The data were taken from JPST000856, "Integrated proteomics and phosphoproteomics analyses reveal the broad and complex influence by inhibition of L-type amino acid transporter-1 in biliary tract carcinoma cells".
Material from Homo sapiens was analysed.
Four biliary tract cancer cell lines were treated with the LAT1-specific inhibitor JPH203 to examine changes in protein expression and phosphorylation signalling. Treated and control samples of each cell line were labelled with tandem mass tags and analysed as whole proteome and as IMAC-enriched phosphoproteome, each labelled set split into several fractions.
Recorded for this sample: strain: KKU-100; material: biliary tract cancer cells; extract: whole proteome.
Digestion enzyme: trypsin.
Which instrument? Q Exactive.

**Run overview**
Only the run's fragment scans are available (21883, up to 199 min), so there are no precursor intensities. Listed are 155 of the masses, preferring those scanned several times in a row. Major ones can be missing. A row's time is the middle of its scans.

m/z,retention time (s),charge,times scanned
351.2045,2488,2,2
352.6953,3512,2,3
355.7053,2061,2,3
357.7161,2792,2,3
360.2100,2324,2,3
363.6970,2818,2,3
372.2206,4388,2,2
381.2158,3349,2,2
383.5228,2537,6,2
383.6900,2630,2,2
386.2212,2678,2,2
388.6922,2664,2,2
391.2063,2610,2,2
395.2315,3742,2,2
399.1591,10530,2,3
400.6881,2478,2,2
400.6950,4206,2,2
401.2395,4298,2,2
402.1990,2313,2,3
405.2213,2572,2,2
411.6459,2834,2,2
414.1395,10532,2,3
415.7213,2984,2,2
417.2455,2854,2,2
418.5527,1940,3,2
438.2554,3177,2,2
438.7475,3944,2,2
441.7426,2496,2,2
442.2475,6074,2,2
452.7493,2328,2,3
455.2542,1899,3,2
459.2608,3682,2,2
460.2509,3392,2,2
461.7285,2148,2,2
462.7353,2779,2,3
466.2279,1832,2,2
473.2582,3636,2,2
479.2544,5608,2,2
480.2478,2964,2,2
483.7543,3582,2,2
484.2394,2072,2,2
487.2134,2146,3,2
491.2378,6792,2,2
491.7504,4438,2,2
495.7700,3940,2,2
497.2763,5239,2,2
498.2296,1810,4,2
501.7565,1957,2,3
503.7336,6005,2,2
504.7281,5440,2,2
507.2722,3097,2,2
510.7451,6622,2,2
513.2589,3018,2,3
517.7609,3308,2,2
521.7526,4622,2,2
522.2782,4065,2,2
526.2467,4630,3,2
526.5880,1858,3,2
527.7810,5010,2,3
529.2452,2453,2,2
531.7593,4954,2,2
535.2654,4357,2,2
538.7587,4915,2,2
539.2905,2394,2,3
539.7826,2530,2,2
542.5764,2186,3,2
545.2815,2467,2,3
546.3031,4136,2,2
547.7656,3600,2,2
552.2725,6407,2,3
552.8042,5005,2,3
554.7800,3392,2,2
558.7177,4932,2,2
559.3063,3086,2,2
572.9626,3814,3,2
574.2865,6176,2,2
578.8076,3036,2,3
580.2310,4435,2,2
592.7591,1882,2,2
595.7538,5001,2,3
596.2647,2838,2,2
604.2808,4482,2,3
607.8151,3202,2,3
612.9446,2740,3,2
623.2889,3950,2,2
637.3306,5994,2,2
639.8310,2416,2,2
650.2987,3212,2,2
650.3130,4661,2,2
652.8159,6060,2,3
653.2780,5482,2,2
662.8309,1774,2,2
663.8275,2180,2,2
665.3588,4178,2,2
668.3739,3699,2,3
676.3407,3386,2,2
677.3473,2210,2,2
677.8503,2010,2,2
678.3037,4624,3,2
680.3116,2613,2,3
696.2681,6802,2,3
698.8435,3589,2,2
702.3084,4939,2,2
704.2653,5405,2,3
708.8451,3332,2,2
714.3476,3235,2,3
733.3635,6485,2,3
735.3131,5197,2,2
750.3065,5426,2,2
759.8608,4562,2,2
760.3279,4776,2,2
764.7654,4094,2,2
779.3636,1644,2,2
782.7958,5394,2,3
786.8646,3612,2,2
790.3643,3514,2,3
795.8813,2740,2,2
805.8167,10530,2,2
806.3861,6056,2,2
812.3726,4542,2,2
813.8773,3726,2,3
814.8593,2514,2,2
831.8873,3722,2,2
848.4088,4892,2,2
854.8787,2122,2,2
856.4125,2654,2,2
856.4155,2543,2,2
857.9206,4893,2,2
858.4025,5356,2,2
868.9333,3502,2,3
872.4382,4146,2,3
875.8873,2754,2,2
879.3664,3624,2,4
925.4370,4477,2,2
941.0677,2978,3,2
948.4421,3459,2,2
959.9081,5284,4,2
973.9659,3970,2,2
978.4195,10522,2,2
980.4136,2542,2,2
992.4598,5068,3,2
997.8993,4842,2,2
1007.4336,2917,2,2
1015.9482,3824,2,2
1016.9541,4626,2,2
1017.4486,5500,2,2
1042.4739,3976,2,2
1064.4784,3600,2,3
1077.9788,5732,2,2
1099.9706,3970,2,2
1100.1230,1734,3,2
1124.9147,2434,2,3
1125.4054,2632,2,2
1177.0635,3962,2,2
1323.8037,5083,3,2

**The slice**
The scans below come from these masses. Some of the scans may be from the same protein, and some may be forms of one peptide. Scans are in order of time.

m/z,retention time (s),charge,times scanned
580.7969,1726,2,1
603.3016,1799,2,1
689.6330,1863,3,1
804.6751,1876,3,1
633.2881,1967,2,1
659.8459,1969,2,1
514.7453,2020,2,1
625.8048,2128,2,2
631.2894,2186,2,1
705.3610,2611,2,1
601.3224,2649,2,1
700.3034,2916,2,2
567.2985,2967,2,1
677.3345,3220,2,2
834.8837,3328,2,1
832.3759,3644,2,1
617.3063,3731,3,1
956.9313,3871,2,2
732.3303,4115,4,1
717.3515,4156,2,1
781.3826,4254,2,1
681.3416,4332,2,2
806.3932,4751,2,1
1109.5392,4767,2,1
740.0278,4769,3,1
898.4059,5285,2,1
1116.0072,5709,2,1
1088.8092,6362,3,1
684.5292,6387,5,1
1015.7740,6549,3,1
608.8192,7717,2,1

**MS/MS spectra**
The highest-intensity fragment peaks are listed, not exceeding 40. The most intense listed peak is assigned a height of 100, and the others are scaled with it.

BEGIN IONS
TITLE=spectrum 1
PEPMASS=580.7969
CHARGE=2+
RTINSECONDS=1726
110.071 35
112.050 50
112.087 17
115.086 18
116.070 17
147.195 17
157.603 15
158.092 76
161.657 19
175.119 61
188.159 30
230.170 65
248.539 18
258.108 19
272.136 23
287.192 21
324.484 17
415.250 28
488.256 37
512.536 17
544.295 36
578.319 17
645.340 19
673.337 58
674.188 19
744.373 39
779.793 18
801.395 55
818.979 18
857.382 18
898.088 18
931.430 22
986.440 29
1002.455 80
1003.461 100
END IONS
Peptide: [+229.1629]-GQEEAGAGGR, probability 0.99
From: Acetyl-coenzyme A synthetase, cytoplasmic (ACSS2, Q9NR19)
Assigned peaks:
- 112.087: Imm-R-NH3
- 158.092: y1-NH3+
- 175.119: y1+
- 230.170: tag ion
- 258.108: int EAG
- 272.136: y3-NH3+
- 287.192: b1+
- 415.250: b2+
- 488.256: y6+
- 544.295: b3+
- 645.340: a4+
- 673.337: b4+
- 744.373: b5+
- 801.395: b6+
- 857.382: y9-NH3+

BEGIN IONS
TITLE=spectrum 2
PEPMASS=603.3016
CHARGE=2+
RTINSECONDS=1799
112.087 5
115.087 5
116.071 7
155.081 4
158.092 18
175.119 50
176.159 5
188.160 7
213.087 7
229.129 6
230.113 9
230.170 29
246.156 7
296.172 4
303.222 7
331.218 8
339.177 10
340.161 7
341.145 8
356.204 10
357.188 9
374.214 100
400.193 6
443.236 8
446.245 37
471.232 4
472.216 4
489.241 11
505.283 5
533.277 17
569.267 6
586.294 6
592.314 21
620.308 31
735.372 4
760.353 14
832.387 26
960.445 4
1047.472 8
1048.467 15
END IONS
Peptide: [+229.1629]-TDSSPN[+0.9840]QAR, probability 0.99
From: Polypyrimidine tract-binding protein 1 (PTBP1, P26599)
Assigned peaks:
- 112.087: Imm-R-NH3
- 158.092: y1-NH3+
- 175.119: y1+
- 213.087: int PN[+0.9840]
- 229.129: y2-NH3+
- 230.170: tag ion
- 246.156: y2+
- 303.222: a1+
- 331.218: b1+
- 341.145: int PN[+0.9840]Q
- 356.204: y3-H2O+
- 357.188: y3-NH3+
- 374.214: y3+
- 446.245: b2+
- 471.232: y4-H2O+
- 472.216: y4-NH3+
- 489.241: y4+
- 505.283: a3+
- 533.277: b3+
- 569.267: y5-NH3+
- 586.294: y5+
- 592.314: a4+
- 620.308: b4+
- 760.353: y7+
- 832.387: b6+
- 960.445: b7+

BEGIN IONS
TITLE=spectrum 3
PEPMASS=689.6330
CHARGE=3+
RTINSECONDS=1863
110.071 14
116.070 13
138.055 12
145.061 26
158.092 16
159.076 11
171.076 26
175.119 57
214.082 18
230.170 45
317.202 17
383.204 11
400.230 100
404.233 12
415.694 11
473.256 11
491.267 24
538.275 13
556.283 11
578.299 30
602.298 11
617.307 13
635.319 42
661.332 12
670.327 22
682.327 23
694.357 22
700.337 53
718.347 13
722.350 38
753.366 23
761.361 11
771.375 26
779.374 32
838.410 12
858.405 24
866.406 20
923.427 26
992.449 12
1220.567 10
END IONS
Peptide: [+229.1629]-SSSSGSGSGSTSAGSSS[+79.9663]PGAR, probability 0.75; [+229.1629]-SSSSGSGSGSTSAGSS[+79.9663]SPGAR, probability 0.15
Positional isomers that this scan does not fully resolve.
From: Aspartyl/asparaginyl beta-hydroxylase (ASPH, Q12797)
Assigned peaks (first sequence):
- 145.061: int SG
- 158.092: y1-NH3+
- 159.076: int SA
- 175.119: y1+
- 230.170: tag ion
- 317.202: b1+
- 383.204: y4-NH3+
- 400.230: y4+
- 404.233: b2+
- 473.256: b3-H2O+
- 491.267: b3+
- 556.283: y6-H3PO4+
- 578.299: b4+
- 617.307: b5-H2O+
- 635.319: b5+
- 694.357: a6+
- 700.337: y8-H3PO4+
- 722.350: b6+
- 761.361: b7-H2O+
- 771.375: y9-H3PO4+
- 779.374: b7+
- 838.410: a8+
- 858.405: y10-H3PO4+
- 866.406: b8+
- 923.427: b9+
- 992.449: b10-H2O+

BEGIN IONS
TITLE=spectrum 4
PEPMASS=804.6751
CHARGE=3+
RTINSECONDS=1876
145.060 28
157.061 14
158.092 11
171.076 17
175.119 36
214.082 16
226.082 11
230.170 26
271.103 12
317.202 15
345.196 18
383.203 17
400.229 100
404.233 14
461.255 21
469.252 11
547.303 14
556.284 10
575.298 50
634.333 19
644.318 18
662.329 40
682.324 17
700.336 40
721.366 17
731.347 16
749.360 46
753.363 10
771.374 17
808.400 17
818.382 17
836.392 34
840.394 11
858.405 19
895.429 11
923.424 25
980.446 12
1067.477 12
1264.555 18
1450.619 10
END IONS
Peptide: [+229.1629]-SSGNSSSSGSGSGSTSAGSSS[+79.9663]PGAR, probability 0.95
From: Aspartyl/asparaginyl beta-hydroxylase (ASPH, Q12797)
Assigned peaks:
- 145.060: int SG
- 158.092: y1-NH3+
- 175.119: y1+
- 230.170: tag ion
- 317.202: b1+
- 383.203: y4-NH3+
- 400.229: y4+
- 404.233: b2+
- 461.255: b3+
- 469.252: y5-H3PO4+
- 547.303: a4+
- 556.284: y6-H3PO4+
- 575.298: b4+
- 634.333: a5+
- 644.318: b5-H2O+
- 662.329: b5+
- 700.336: y8-H3PO4+
- 721.366: a6+
- 731.347: b6-H2O+
- 749.360: b6+
- 771.374: y9-H3PO4+
- 808.400: a7+
- 818.382: b7-H2O+
- 836.392: b7+
- 858.405: y10-H3PO4+
- 895.429: a8+
- 923.424: b8+
- 980.446: b9+
- 1067.477: b10+

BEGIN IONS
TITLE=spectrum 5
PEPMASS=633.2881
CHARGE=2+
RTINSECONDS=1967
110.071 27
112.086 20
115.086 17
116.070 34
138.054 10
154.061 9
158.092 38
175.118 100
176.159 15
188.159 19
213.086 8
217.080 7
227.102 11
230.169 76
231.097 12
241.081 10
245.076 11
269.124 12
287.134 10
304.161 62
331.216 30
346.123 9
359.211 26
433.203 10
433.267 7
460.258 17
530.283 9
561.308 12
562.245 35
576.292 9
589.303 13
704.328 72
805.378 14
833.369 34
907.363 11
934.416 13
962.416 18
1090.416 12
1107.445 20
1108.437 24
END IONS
Peptide: [+229.1629]-ETEDEEER, probability 0.99
From: Translational activator of cytochrome c oxidase 1 (TACO1, Q9BSH4)
Assigned peaks:
- 112.086: Imm-R-NH3
- 158.092: y1-NH3+
- 175.118: y1+
- 213.086: int TE-H2O
- 217.080: int ED-CO
- 230.169: tag ion
- 231.097: int TE
- 245.076: int ED
- 287.134: y2-NH3+
- 304.161: y2+
- 331.216: a1+
- 346.123: int TED
- 359.211: b1+
- 433.203: y3+
- 460.258: b2+
- 561.308: a3+
- 562.245: y4+
- 589.303: b3+
- 704.328: b4+
- 805.378: a5+
- 833.369: b5+
- 907.363: y7+
- 934.416: a6+
- 962.416: b6+

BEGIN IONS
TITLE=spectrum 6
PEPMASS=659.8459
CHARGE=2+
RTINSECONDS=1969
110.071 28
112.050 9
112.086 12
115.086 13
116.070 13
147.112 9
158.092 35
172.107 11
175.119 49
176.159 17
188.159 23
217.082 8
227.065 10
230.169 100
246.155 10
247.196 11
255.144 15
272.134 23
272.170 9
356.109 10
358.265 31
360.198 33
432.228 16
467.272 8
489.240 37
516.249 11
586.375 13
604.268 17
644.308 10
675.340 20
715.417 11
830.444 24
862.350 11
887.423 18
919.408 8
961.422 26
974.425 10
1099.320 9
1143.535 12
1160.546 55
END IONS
Peptide: [+229.1629]-KVEEDEAGGR, probability 0.85; K[+229.1629]VEEDEAGGR, probability 0.10
Positional isomers that this scan does not fully resolve.
From: Ubiquitin recognition factor in ER-associated degradation protein 1 (UFD1, Q92890)
Assigned peaks (first sequence):
- 112.086: Imm-R-NH3
- 158.092: y1-NH3+
- 175.119: y1+
- 230.169: tag ion
- 272.134: y3-NH3+
- 358.265: b1+
- 360.198: y4+
- 489.240: y5+
- 586.375: b3+
- 604.268: y6+
- 715.417: b4+
- 830.444: b5+
- 862.350: y8+
- 961.422: y9+

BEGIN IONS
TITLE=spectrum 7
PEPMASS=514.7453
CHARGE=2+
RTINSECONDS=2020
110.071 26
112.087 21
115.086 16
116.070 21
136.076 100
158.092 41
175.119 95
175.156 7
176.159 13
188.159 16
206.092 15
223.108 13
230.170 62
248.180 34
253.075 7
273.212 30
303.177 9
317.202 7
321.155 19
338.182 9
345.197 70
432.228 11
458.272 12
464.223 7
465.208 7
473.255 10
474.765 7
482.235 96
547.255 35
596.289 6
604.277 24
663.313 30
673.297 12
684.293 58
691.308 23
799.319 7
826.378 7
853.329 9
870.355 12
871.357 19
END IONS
Peptide: [+229.1629]-N[+0.9840]SDGSYR, probability 0.99
From: Plasma membrane calcium-transporting ATPase 1 (ATP2B1, P20020)
Assigned peaks:
- 112.087: Imm-R-NH3
- 136.076: Imm-Y
- 158.092: y1-NH3+
- 175.119: y1+
- 230.170: tag ion
- 317.202: a1+
- 321.155: y2-NH3+
- 338.182: y2+
- 345.197: b1+
- 432.228: b2+
- 464.223: y4-H2O+
- 465.208: y4-NH3+
- 482.235: y4+
- 547.255: b3+
- 604.277: b4+
- 663.313: a5+
- 673.297: b5-H2O+
- 684.293: y6+
- 691.308: b5+

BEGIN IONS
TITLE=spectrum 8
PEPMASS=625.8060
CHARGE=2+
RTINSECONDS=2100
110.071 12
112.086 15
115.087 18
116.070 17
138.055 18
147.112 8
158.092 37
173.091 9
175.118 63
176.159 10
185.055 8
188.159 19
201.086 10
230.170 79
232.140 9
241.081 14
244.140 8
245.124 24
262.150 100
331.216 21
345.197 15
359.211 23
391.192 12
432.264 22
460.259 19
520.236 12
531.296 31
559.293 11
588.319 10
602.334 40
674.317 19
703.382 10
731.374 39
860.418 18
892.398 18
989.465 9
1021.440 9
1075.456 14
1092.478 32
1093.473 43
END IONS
Peptide: [+229.1629]-ETAAEEESR, probability 0.99
From: RNA 5'-monophosphate methyltransferase (BCDIN3D, Q7Z5W3)
Assigned peaks:
- 112.086: Imm-R-NH3
- 158.092: y1-NH3+
- 173.091: int TA
- 175.118: y1+
- 201.086: int AE
- 230.170: tag ion
- 244.140: y2-H2O+
- 245.124: y2-NH3+
- 262.150: y2+
- 331.216: a1+
- 359.211: b1+
- 391.192: y3+
- 432.264: a2+
- 460.259: b2+
- 520.236: y4+
- 531.296: b3+
- 602.334: b4+
- 703.382: a5+
- 731.374: b5+
- 860.418: b6+
- 892.398: y8+
- 989.465: b7+

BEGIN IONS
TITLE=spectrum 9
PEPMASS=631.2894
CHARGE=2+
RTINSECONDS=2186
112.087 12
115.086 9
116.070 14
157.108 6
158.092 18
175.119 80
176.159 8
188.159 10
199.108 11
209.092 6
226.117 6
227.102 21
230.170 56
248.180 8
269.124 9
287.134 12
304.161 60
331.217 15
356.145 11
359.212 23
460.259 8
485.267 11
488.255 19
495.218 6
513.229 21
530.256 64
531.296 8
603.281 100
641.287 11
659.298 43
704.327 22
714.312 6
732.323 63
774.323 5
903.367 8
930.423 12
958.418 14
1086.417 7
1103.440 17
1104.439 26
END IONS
Peptide: [+229.1629]-EEDEPEER, probability 0.99
From: Heterogeneous nuclear ribonucleoprotein U-like protein 2 (HNRNPUL2, Q1KMD3)
Assigned peaks:
- 112.087: Imm-R-NH3
- 157.108: y1-H2O+
- 158.092: y1-NH3+
- 175.119: y1+
- 199.108: int EP-CO
- 209.092: int EP-H2O
- 227.102: int EP
- 230.170: tag ion
- 287.134: y2-NH3+
- 304.161: y2+
- 331.217: a1+
- 356.145: int EPE
- 359.212: b1+
- 460.259: a2+
- 488.255: b2+
- 513.229: y4-NH3+
- 530.256: y4+
- 603.281: b3+
- 641.287: y5-H2O+
- 659.298: y5+
- 704.327: a4+
- 714.312: b4-H2O+
- 732.323: b4+
- 774.323: y6+
- 903.367: y7+
- 930.423: a6+
- 958.418: b6+

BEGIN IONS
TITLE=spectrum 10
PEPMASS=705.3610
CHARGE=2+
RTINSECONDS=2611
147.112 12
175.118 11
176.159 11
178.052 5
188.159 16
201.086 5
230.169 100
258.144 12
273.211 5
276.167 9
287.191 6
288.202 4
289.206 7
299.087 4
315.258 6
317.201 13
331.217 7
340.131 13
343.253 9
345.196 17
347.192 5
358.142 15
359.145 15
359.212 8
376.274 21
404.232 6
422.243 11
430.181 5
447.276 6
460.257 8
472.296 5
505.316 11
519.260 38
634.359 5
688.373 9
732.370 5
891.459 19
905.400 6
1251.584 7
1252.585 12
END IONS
Peptide: [+229.1629]-SSN[+0.9840]ADAEEK[+229.1629], probability 0.99
From: Polyglutamine-binding protein 1 (PQBP1, O60828)
Assigned peaks:
- 230.169: tag ion
- 289.206: a1+
- 317.201: b1+
- 376.274: y1+
- 404.232: b2+
- 505.316: y2+
- 519.260: b3+
- 634.359: y3+
- 688.373: y4-NH3+
- 891.459: y6+
- 905.400: b7+

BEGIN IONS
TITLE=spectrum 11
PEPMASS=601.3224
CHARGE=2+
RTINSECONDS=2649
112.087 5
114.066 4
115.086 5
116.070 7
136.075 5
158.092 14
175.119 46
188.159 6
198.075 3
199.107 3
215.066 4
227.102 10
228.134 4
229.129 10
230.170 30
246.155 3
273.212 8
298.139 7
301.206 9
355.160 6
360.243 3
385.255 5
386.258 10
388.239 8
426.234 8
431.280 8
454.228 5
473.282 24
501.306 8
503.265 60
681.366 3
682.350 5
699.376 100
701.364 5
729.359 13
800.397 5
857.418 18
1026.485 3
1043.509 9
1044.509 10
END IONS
Peptide: [+229.1629]-ASDPEAGVAR, probability 0.99
From: Probable ATP-dependent RNA helicase DDX56 (DDX56, Q9NY93)
Assigned peaks:
- 112.087: Imm-R-NH3
- 158.092: y1-NH3+
- 175.119: y1+
- 199.107: int PE-CO
- 227.102: int PE
- 228.134: int AGV
- 229.129: y2-NH3+
- 230.170: tag ion
- 246.155: y2+
- 273.212: a1+
- 298.139: int PEA
- 301.206: b1+
- 355.160: int PEAG
- 360.243: a2+
- 388.239: b2+
- 454.228: int PEAGV
- 473.282: y5+
- 503.265: b3+
- 681.366: y7-H2O+
- 682.350: y7-NH3+
- 699.376: y7+
- 701.364: a5+
- 729.359: b5+
- 800.397: b6+
- 857.418: b7+

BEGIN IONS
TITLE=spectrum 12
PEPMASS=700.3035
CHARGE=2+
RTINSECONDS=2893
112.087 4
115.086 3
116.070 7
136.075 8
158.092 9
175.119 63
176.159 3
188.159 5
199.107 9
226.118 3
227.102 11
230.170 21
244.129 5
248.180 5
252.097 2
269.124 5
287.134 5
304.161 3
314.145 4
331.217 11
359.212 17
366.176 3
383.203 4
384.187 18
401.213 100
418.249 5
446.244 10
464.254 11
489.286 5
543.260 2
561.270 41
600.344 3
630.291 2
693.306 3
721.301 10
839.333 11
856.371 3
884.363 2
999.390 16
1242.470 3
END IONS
Peptide: [+229.1629]-ESN[+0.9840]C[+57.0215]YDPER, probability 0.99
From: Clathrin heavy chain 1 (CLTC, Q00610)
Assigned peaks:
- 112.087: Imm-R-NH3
- 136.075: Imm-Y
- 158.092: y1-NH3+
- 175.119: y1+
- 199.107: int PE-CO
- 227.102: int PE
- 230.170: tag ion
- 287.134: y2-NH3+
- 304.161: y2+
- 331.217: a1+
- 359.212: b1+
- 383.203: y3-H2O+
- 384.187: y3-NH3+
- 401.213: y3+
- 418.249: a2+
- 446.244: b2+
- 543.260: b3-H2O+
- 561.270: b3+
- 693.306: a4+
- 721.301: b4+
- 839.333: y6+
- 856.371: a5+
- 884.363: b5+
- 999.390: b6+

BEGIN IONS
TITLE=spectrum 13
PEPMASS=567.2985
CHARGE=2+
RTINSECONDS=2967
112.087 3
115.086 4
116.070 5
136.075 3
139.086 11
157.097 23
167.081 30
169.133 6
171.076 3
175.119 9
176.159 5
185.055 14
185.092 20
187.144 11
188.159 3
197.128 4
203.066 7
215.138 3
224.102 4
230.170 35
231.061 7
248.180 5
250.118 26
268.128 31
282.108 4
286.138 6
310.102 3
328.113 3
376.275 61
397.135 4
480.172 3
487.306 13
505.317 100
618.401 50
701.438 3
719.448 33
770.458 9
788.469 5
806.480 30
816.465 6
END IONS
Peptide: DDPSTIEK[+229.1629], probability 0.99
From: Cell division control protein 42 homolog (CDC42, P60953)
Assigned peaks:
- 157.097: int PS-CO
- 167.081: int PS-H2O
- 185.092: int PS
- 187.144: int TI-CO
- 197.128: int TI-H2O
- 203.066: a2+
- 215.138: int TI
- 230.170: tag ion
- 231.061: b2+
- 268.128: int PST-H2O
- 286.138: int PST
- 310.102: b3-H2O+
- 328.113: b3+
- 376.275: y1+
- 397.135: b4-H2O+
- 487.306: y2-H2O+
- 505.317: y2+
- 618.401: y3+
- 701.438: y4-H2O+
- 719.448: y4+
- 788.469: y5-H2O+
- 806.480: y5+

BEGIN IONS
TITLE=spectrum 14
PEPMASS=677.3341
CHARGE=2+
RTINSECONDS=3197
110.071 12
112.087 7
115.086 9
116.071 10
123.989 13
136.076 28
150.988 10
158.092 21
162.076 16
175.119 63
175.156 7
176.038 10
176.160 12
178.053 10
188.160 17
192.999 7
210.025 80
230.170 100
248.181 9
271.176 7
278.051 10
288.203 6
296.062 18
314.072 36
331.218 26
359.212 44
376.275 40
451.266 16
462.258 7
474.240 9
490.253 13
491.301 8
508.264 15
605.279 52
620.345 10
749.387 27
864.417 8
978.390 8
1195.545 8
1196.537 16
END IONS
Peptide: [+229.1629]-EMDEEDK[+229.1629], probability 0.99
From: Translation machinery-associated protein 7 (TMA7, Q9Y2S6)
Assigned peaks:
- 230.170: tag ion
- 331.218: a1+
- 359.212: b1+
- 376.275: y1+
- 462.258: a2+
- 490.253: b2+
- 491.301: y2+
- 605.279: b3+
- 620.345: y3+
- 749.387: y4+
- 864.417: y5+
- 978.390: b6+

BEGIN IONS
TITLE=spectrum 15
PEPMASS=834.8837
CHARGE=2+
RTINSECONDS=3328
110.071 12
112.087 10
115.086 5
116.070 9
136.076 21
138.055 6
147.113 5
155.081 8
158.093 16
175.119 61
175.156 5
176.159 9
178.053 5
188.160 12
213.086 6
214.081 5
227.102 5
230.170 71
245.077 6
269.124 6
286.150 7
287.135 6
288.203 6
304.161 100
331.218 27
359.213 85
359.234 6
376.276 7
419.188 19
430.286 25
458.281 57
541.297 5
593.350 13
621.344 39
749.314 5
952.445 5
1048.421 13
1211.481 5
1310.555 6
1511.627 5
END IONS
Peptide: [+229.1629]-EVYPDSGSADDER, probability 0.99
From: Lysosomal cobalamin transporter ABCD4 (ABCD4, O14678)
Assigned peaks:
- 112.087: Imm-R-NH3
- 136.076: Imm-Y
- 158.093: y1-NH3+
- 175.119: y1+
- 213.086: int PD
- 230.170: tag ion
- 245.077: int DE
- 286.150: y2-H2O+
- 287.135: y2-NH3+
- 304.161: y2+
- 331.218: a1+
- 359.213: b1+
- 419.188: y3+
- 430.286: a2+
- 458.281: b2+
- 593.350: a3+
- 621.344: b3+
- 1048.421: y10+
- 1211.481: y11+
- 1310.555: y12+

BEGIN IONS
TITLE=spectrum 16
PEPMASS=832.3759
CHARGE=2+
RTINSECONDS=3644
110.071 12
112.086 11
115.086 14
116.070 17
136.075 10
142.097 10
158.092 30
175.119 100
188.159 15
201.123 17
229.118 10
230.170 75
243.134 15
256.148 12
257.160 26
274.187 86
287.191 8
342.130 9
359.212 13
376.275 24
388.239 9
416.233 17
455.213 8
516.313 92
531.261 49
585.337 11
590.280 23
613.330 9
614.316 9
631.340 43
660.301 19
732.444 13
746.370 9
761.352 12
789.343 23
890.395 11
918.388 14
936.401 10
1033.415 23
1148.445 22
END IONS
Peptide: [+229.1629]-GEDEEEN[+0.9840]N[+0.9840]LEVR, probability 0.99
From: Dolichyl-diphosphooligosaccharide--protein glycosyltransferase subunit 1 (RPN1, P04843)
Assigned peaks:
- 112.086: Imm-R-NH3
- 158.092: y1-NH3+
- 175.119: y1+
- 201.123: int N[+0.9840]L-CO
- 229.118: int N[+0.9840]L
- 230.170: tag ion
- 243.134: int LE
- 257.160: y2-NH3+
- 274.187: y2+
- 287.191: b1+
- 388.239: a2+
- 416.233: b2+
- 516.313: y4+
- 531.261: b3+
- 613.330: y5-H2O+
- 614.316: y5-NH3+
- 631.340: y5+
- 660.301: b4+
- 746.370: y6+
- 761.352: a5+
- 789.343: b5+
- 890.395: a6+
- 918.388: b6+
- 1033.415: b7+
- 1148.445: b8+

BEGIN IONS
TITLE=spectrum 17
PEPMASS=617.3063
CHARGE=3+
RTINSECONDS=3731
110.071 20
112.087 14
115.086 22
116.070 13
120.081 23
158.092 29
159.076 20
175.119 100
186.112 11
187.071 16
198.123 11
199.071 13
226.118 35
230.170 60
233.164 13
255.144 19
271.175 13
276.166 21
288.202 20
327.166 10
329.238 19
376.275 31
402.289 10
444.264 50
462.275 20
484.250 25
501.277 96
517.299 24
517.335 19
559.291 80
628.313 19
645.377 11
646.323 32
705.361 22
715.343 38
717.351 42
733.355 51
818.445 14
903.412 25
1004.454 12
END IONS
Peptide: [+229.1629]-VDN[+0.9840]SSLTGESEPQTR, probability 0.99
From: Sodium/potassium-transporting ATPase subunit alpha-1 (ATP1A1, P05023) (or a close relative)
Assigned peaks:
- 112.087: Imm-R-NH3
- 158.092: y1-NH3+
- 159.076: int TG
- 175.119: y1+
- 187.071: int GE
- 198.123: int PQ-CO
- 226.118: int PQ
- 230.170: tag ion
- 276.166: y2+
- 327.166: int PQT
- 329.238: b1+
- 444.264: b2+
- 484.250: y4-NH3+
- 501.277: y4+
- 559.291: b3+
- 628.313: b4-H2O+
- 646.323: b4+
- 705.361: a5+
- 715.343: b5-H2O+
- 717.351: y6+
- 733.355: b5+
- 903.412: y8+
- 1004.454: y9+

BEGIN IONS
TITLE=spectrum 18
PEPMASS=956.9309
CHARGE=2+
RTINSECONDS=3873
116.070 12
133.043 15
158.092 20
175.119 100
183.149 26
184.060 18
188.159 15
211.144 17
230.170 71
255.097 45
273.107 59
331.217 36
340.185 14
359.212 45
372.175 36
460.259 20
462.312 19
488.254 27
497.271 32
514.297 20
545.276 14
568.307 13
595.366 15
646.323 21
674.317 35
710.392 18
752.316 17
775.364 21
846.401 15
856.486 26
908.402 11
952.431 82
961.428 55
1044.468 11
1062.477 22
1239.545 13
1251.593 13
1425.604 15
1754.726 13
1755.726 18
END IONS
Peptide: [+229.1629]-EEGETADTVGC[+57.0215]C[+57.0215]SLR, probability 0.99
From: DNA topoisomerase 1 (TOP1, P11387)
Assigned peaks:
- 133.043: Imm-C(cam)
- 158.092: y1-NH3+
- 175.119: y1+
- 230.170: tag ion
- 331.217: a1+
- 359.212: b1+
- 460.259: a2+
- 488.254: b2+
- 545.276: b3+
- 646.323: a4+
- 674.317: b4+
- 752.316: y6+
- 775.364: b5+
- 846.401: b6+
- 952.431: y8+
- 961.428: b7+
- 1044.468: b8-H2O+
- 1062.477: b8+
- 1239.545: y11+
- 1425.604: y13+

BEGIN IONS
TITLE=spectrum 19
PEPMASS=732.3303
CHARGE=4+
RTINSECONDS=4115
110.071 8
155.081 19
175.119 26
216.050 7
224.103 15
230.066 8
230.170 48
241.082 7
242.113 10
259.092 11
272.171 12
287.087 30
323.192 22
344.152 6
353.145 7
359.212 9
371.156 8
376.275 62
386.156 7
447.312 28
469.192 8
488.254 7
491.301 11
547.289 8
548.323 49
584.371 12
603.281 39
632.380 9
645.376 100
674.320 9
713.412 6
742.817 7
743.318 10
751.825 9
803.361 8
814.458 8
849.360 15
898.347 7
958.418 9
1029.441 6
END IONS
Against scan 9, this peptide measures about 1664.73 Da heavier. Recurring here: that scan's b1+, b2+, b3+ and b6+.
Peptide: [+229.1629]-EEDEPEERSGDET[+79.9663]PGSEVPGDK[+229.1629], probability 0.60; [+229.1629]-EEDEPEERS[+79.9663]GDETPGSEVPGDK[+229.1629], probability 0.15; [+229.1629]-EEDEPEERSGDETPGS[+79.9663]EVPGDK[+229.1629], probability 0.15
Positional isomers that this scan does not fully resolve.
From: Heterogeneous nuclear ribonucleoprotein U-like protein 2 (HNRNPUL2, Q1KMD3)
Assigned peaks (first sequence):
- 155.081: int PG
- 224.103: int PGS-H2O
- 230.170: tag ion
- 241.082: int EE-H2O
- 242.113: int PGS
- 259.092: int EE
- 323.192: y4++
- 359.212: b1+
- 371.156: int PGSE
- 376.275: y1+
- 488.254: b2+
- 491.301: y2+
- 548.323: y3+
- 603.281: b3+
- 645.376: y4+
- 742.817: b11-H2O++
- 743.318: b11-NH3++
- 751.825: b11++
- 898.347: b13-NH3++
- 958.418: b6+

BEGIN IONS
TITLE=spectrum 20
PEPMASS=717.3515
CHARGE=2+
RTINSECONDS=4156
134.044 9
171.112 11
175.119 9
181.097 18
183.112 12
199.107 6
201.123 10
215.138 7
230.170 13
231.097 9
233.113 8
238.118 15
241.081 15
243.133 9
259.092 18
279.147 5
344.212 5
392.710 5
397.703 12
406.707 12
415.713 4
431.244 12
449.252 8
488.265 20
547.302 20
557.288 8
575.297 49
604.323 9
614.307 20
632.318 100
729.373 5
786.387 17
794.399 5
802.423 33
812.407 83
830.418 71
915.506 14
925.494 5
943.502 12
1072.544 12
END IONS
Peptide: [+229.1629]-GGSGSGPTIEEVD, probability 0.99
From: Heat shock 70 kDa protein 1A (HSPA1A, P0DMV8)
Assigned peaks:
- 134.044: y1+
- 171.112: int PT-CO
- 181.097: int PT-H2O
- 199.107: int PT
- 215.138: int TI
- 230.170: tag ion
- 231.097: int EE-CO
- 233.113: y2+
- 241.081: int EE-H2O
- 243.133: int IE
- 259.092: int EE
- 344.212: b2+
- 431.244: b3+
- 488.265: b4+
- 547.302: a5+
- 557.288: b5-H2O+
- 575.297: b5+
- 604.323: a6+
- 614.307: b6-H2O+
- 632.318: b6+
- 729.373: b7+
- 802.423: a8+
- 812.407: b8-H2O+
- 830.418: b8+
- 915.506: a9+
- 925.494: b9-H2O+
- 943.502: b9+
- 1072.544: b10+

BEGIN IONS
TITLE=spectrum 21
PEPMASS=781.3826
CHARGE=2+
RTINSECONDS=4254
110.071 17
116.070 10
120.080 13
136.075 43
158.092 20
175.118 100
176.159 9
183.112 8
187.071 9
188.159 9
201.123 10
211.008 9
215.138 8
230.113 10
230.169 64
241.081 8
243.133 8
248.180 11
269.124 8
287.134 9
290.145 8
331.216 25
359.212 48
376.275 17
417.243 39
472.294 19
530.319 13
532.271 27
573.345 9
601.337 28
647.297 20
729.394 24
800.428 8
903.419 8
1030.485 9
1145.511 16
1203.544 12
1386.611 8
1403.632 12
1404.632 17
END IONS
Peptide: [+229.1629]-ELEQAN[+0.9840]DDLER, probability 0.99
From: Nuclear distribution protein nudE homolog 1 (NDE1, Q9NXR1) (or a close relative)
Assigned peaks:
- 158.092: y1-NH3+
- 175.118: y1+
- 187.071: int AN[+0.9840]
- 215.138: int LE-CO
- 230.169: tag ion
- 243.133: int LE
- 287.134: y2-NH3+
- 331.216: a1+
- 359.212: b1+
- 417.243: y3+
- 472.294: b2+
- 532.271: y4+
- 573.345: a3+
- 601.337: b3+
- 647.297: y5+
- 729.394: b4+
- 800.428: b5+
- 1030.485: b7+
- 1145.511: b8+
- 1203.544: y10+

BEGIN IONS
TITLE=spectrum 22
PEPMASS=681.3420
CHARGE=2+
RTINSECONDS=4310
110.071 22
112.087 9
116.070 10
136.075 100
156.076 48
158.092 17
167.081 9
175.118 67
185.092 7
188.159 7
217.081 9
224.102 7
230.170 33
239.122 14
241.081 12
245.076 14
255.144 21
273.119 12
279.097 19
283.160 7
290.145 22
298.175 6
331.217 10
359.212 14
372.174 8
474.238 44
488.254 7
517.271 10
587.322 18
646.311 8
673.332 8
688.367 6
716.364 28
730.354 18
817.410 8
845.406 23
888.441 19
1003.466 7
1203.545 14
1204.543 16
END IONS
Peptide: [+229.1629]-EDLQ[+0.9840]ELNDR, probability 0.99
From: Prelamin-A/C (LMNA, P02545)
Assigned peaks:
- 112.087: Imm-R-NH3
- 158.092: y1-NH3+
- 175.118: y1+
- 230.170: tag ion
- 273.119: y2-NH3+
- 290.145: y2+
- 331.217: a1+
- 359.212: b1+
- 372.174: int LQ[+0.9840]E
- 474.238: b2+
- 517.271: y4+
- 587.322: b3+
- 646.311: y5+
- 688.367: a4+
- 716.364: b4+
- 817.410: a5+
- 845.406: b5+
- 888.441: y7+
- 1003.466: y8+

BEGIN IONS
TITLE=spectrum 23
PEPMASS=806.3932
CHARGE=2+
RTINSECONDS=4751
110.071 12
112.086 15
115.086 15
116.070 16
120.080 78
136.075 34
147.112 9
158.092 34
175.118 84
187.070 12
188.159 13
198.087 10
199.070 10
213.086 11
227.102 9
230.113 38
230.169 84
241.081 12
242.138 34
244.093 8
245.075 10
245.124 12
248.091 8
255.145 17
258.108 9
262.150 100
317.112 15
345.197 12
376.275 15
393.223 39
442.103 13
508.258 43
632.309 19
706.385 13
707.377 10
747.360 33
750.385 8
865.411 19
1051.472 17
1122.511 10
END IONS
Peptide: [+229.1629]-YDIEDGEAIDSR, probability 0.80
From: Ras GTPase-activating-like protein IQGAP2 (IQGAP2, Q13576), if the peptide is right
Assigned peaks:
- 112.086: Imm-R-NH3
- 136.075: Imm-Y
- 158.092: y1-NH3+
- 175.118: y1+
- 187.070: int GE
- 230.169: tag ion
- 245.075: int ED
- 245.124: y2-NH3+
- 258.108: int GEA
- 262.150: y2+
- 508.258: b2+
- 747.360: y7+
- 750.385: b4+
- 865.411: b5+
- 1051.472: b7+
- 1122.511: b8+

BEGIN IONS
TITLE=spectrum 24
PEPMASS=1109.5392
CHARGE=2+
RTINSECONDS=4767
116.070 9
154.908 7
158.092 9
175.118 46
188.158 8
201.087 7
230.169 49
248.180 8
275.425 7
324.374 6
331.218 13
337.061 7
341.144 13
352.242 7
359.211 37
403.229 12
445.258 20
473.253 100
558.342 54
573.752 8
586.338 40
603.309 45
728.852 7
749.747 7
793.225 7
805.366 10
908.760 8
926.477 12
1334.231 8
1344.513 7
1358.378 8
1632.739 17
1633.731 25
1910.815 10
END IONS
Peptide: [+229.1629]-ENLPENVTASESDAEVER, probability 0.90
From: NACHT, LRR and PYD domains-containing protein 2 (NLRP2, Q9NX02)
Assigned peaks:
- 158.092: y1-NH3+
- 175.118: y1+
- 201.087: int AE
- 230.169: tag ion
- 331.218: a1+
- 341.144: int PEN
- 359.211: b1+
- 403.229: y3+
- 445.258: a2+
- 473.253: b2+
- 558.342: a3+
- 586.338: b3+
- 603.309: y5+
- 805.366: y7+
- 926.477: b6+
- 1632.739: y15+
- 1633.731: y15+ isotope

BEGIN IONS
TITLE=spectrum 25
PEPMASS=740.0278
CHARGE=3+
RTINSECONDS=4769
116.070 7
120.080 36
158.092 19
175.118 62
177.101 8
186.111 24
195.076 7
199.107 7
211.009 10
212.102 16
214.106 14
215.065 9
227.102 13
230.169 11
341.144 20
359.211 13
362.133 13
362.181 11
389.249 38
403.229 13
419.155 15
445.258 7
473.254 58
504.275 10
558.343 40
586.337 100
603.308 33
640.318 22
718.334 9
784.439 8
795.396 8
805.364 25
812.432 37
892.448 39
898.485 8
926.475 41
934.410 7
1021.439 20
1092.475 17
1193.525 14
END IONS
The same neutral mass as scan 24, in a different charge state and at about the same time. The peaks in common include scan 24's b1+, b2+, b3+, b6+, y1+, y3+, y5+ and y7+.
Peptide: [+229.1629]-ENLPENVTASESDAEVER, probability 0.99
From: NACHT, LRR and PYD domains-containing protein 2 (NLRP2, Q9NX02)
Assigned peaks:
- 158.092: y1-NH3+
- 175.118: y1+
- 199.107: int PE-CO
- 227.102: int PE
- 230.169: tag ion
- 341.144: int PEN
- 359.211: b1+
- 403.229: y3+
- 445.258: a2+
- 473.254: b2+
- 558.343: a3+
- 586.337: b3+
- 603.308: y5+
- 718.334: y6+
- 784.439: a5+
- 805.364: y7+
- 812.432: b5+
- 898.485: a6+
- 926.475: b6+
- 934.410: y8+
- 1021.439: y9+
- 1092.475: y10+
- 1193.525: y11+

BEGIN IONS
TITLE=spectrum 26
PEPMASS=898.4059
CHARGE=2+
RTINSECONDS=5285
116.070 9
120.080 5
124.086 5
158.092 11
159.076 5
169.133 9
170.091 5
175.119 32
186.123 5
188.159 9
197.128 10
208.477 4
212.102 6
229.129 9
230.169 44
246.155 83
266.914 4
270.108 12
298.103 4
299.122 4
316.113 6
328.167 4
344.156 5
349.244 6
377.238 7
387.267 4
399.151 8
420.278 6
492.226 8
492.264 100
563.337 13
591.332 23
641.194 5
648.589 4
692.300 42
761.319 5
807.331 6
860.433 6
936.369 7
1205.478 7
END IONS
Peptide: [+229.1629]-FDVPGDEN[+0.9840]AEMDAR, probability 0.99
From: Ras GTPase-activating-like protein IQGAP1 (IQGAP1, P46940)
Assigned peaks:
- 120.080: Imm-F
- 158.092: y1-NH3+
- 169.133: int VP-CO
- 175.119: y1+
- 197.128: int VP
- 229.129: y2-NH3+
- 230.169: tag ion
- 246.155: y2+
- 270.108: int PGD
- 298.103: int EN[+0.9840]A-H2O
- 316.113: int EN[+0.9840]A
- 344.156: y3-NH3+
- 349.244: a1+
- 377.238: b1+
- 399.151: int PGDE
- 492.226: y4+
- 492.264: b2+
- 563.337: a3+
- 591.332: b3+
- 692.300: y6+
- 807.331: y7+
- 860.433: b6+
- 936.369: y8+
- 1205.478: y11+

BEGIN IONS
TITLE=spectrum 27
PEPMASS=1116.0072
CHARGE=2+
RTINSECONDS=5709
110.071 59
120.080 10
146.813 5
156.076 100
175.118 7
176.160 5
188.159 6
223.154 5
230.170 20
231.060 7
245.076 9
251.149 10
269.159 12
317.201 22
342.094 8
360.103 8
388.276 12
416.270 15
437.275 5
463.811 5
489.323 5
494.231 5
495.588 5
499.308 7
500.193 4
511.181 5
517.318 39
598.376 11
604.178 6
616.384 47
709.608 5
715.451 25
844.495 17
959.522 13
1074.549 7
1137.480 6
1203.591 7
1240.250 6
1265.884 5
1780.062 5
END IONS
Peptide: [+229.1629]-SVTVVEDDEDEDGDDLLH, probability 0.99
From: Prelamin-A/C (LMNA, P02545)
Assigned peaks:
- 110.071: Imm-H
- 156.076: y1+
- 230.170: tag ion
- 231.060: int DD
- 245.076: int ED
- 251.149: y2-H2O+
- 269.159: y2+
- 317.201: b1+
- 342.094: int EDD-H2O
- 360.103: int EDD
- 388.276: a2+
- 416.270: b2+
- 489.323: a3+
- 499.308: b3-H2O+
- 517.318: b3+
- 598.376: b4-H2O+
- 616.384: b4+
- 715.451: b5+
- 844.495: b6+
- 959.522: b7+
- 1074.549: b8+
- 1203.591: b9+

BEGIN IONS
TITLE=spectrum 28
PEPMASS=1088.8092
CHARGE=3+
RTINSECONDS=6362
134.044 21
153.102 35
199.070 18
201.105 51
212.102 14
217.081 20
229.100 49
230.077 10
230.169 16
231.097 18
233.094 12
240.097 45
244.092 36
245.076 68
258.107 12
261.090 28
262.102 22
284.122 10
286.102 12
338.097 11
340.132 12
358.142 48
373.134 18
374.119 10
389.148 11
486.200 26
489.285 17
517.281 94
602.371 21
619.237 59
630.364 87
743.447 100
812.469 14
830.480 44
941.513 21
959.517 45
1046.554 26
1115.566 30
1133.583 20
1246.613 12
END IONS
Peptide: no peptide assigned

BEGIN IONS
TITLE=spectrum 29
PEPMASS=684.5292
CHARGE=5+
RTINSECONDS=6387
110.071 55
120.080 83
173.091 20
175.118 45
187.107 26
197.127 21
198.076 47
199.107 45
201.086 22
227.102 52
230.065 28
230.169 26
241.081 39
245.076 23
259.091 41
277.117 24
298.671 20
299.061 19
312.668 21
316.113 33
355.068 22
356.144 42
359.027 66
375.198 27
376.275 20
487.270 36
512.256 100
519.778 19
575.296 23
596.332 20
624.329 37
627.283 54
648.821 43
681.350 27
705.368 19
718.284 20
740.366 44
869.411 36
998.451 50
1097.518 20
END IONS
Peptide: EAGHGTQK[+229.1629]EEIPEEELAEDVEEIDHAER, probability 0.90
From: Plasma membrane calcium-transporting ATPase 1 (ATP2B1, P20020)
Assigned peaks:
- 110.071: Imm-H
- 173.091: a2+
- 175.118: y1+
- 199.107: int PE-CO
- 201.086: b2+
- 227.102: int PE
- 230.169: tag ion
- 241.081: int EE-H2O
- 245.076: int ED
- 259.091: int EE
- 316.113: int AED
- 356.144: int PEE
- 375.198: y3+
- 512.256: y4+
- 519.778: b8++
- 575.296: b9-H2O++
- 627.283: y5+
- 648.821: b10++
- 705.368: b11++
- 740.366: y6+
- 869.411: y7+
- 998.451: y8+
- 1097.518: y9+

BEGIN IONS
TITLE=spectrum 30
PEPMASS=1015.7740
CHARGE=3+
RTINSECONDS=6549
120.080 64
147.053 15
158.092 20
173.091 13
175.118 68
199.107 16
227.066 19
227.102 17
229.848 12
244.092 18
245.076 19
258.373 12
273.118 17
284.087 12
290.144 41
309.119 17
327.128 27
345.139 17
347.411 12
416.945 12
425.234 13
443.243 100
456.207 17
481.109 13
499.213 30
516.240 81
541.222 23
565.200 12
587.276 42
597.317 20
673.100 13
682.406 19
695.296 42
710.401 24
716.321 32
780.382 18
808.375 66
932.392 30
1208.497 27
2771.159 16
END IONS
Peptide: [+229.1629]-GSS[+79.9663]PGIQDTLEAEDGAFETDEAPEDR, probability 0.70; [+229.1629]-GS[+79.9663]SPGIQDTLEAEDGAFETDEAPEDR, probability 0.20
Positional isomers that this scan does not fully resolve.
From: WD repeat-containing protein 3 (WDR3, Q9UNX4)
Assigned peaks (first sequence):
- 120.080: Imm-F
- 158.092: y1-NH3+
- 175.118: y1+
- 199.107: int PE-CO
- 227.066: int ED-H2O
- 227.102: int PE
- 244.092: int QD
- 245.076: int ED
- 273.118: y2-NH3+
- 290.144: y2+
- 327.128: int QDT-H2O
- 345.139: int QDT
- 443.243: b3-H3PO4+
- 499.213: y4-NH3+
- 516.240: y4+
- 541.222: b3+
- 587.276: y5+
- 597.317: b5-H3PO4+
- 695.296: b5+
- 710.401: b6-H3PO4+
- 716.321: y6+
- 780.382: a6+
- 808.375: b6+
- 932.392: y8+
- 1208.497: y10+

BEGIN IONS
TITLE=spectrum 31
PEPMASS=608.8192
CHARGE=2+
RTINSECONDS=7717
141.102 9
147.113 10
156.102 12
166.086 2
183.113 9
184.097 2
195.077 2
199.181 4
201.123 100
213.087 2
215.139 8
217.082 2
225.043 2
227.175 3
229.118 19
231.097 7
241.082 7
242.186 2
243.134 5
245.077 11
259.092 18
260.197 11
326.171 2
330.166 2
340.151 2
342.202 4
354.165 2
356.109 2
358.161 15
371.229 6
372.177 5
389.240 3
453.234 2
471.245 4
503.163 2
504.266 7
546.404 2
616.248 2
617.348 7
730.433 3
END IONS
Peptide: [+42.0106]-DSLEEPQK[+229.1629], probability 0.30
From: Activating transcription factor 7-interacting protein 1 (ATF7IP, Q6VMQ6), if the peptide is right
Assigned peaks:
- 217.082: a2+
- 245.077: b2+
- 330.166: a3+
- 340.151: b3-H2O+
- 358.161: b3+
- 616.248: b5+
- 730.433: y4+

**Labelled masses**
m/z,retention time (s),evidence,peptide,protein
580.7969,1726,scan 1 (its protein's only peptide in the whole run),[+229.1629]-GQEEAGAGGR,ACSS2 (rests on one peptide)
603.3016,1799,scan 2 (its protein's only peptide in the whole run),[+229.1629]-TDSSPN[+0.9840]QAR,PTBP1 (rests on one peptide)
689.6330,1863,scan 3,[+229.1629]-SSSSGSGSGSTSAGSSS[+79.9663]PGAR (site uncertain),ASPH
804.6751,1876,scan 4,[+229.1629]-SSGNSSSSGSGSGSTSAGSSS[+79.9663]PGAR,ASPH
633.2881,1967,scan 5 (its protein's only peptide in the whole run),[+229.1629]-ETEDEEER,TACO1 (rests on one peptide)
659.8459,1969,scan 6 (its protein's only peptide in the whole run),[+229.1629]-KVEEDEAGGR (site uncertain),UFD1 (rests on one peptide)
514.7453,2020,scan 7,[+229.1629]-N[+0.9840]SDGSYR,ATP2B1
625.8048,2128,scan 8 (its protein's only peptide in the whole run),[+229.1629]-ETAAEEESR,BCDIN3D (rests on one peptide)
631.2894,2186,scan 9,[+229.1629]-EEDEPEER,HNRNPUL2
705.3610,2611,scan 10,[+229.1629]-SSN[+0.9840]ADAEEK[+229.1629],PQBP1
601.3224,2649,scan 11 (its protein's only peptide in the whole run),[+229.1629]-ASDPEAGVAR,DDX56 (rests on one peptide)
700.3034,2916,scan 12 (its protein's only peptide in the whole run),[+229.1629]-ESN[+0.9840]C[+57.0215]YDPER,CLTC (rests on one peptide)
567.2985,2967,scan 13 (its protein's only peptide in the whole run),DDPSTIEK[+229.1629],CDC42 (rests on one peptide)
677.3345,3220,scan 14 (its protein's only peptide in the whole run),[+229.1629]-EMDEEDK[+229.1629],TMA7 (rests on one peptide)
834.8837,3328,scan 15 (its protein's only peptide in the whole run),[+229.1629]-EVYPDSGSADDER,ABCD4 (rests on one peptide)
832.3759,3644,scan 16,[+229.1629]-GEDEEEN[+0.9840]N[+0.9840]LEVR,RPN1
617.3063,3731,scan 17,[+229.1629]-VDN[+0.9840]SSLTGESEPQTR,ATP1A1 (or a close relative)
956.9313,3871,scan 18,[+229.1629]-EEGETADTVGC[+57.0215]C[+57.0215]SLR,TOP1
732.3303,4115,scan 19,[+229.1629]-EEDEPEERSGDET[+79.9663]PGSEVPGDK[+229.1629] (site uncertain),HNRNPUL2
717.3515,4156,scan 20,[+229.1629]-GGSGSGPTIEEVD,HSPA1A
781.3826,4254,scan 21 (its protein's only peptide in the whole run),[+229.1629]-ELEQAN[+0.9840]DDLER,NDE1 (or a close relative) (rests on one peptide)
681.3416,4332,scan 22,[+229.1629]-EDLQ[+0.9840]ELNDR,LMNA
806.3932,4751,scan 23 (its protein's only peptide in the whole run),[+229.1629]-YDIEDGEAIDSR (uncertain),"IQGAP2, if the peptide is right (rests on one peptide)"
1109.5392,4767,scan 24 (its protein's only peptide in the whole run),[+229.1629]-ENLPENVTASESDAEVER,NLRP2 (rests on one peptide)
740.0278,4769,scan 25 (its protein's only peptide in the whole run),[+229.1629]-ENLPENVTASESDAEVER,NLRP2 (rests on one peptide)
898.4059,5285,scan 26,[+229.1629]-FDVPGDEN[+0.9840]AEMDAR,IQGAP1
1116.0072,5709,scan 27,[+229.1629]-SVTVVEDDEDEDGDDLLH,LMNA
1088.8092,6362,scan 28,unassigned,-
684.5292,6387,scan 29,EAGHGTQK[+229.1629]EEIPEEELAEDVEEIDHAER,ATP2B1
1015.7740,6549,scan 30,[+229.1629]-GSS[+79.9663]PGIQDTLEAEDGAFETDEAPEDR (site uncertain),WDR3
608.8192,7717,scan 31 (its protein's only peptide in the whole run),[+42.0106]-DSLEEPQK[+229.1629] (only a guess),"ATF7IP, if the peptide is right (rests on one peptide)"

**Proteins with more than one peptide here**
- Scans 3 and 4: 2 peptides of Aspartyl/asparaginyl beta-hydroxylase (ASPH, Q12797). These scans cover residues 9-33 of its 758 residues.
- Scans 7 and 29: 2 peptides of Plasma membrane calcium-transporting ATPase 1 (ATP2B1, P20020). These scans cover residues 591-597 and 1071-1098 of its 1220 residues.
- Scans 9 and 19: 2 peptides of Heterogeneous nuclear ribonucleoprotein U-like protein 2 (HNRNPUL2, Q1KMD3). These scans cover residues 153-174 of its 747 residues.
- Scans 22 and 27: 2 peptides of Prelamin-A/C (LMNA, P02545). These scans cover residues 33-41 and 546-563 of its 664 residues.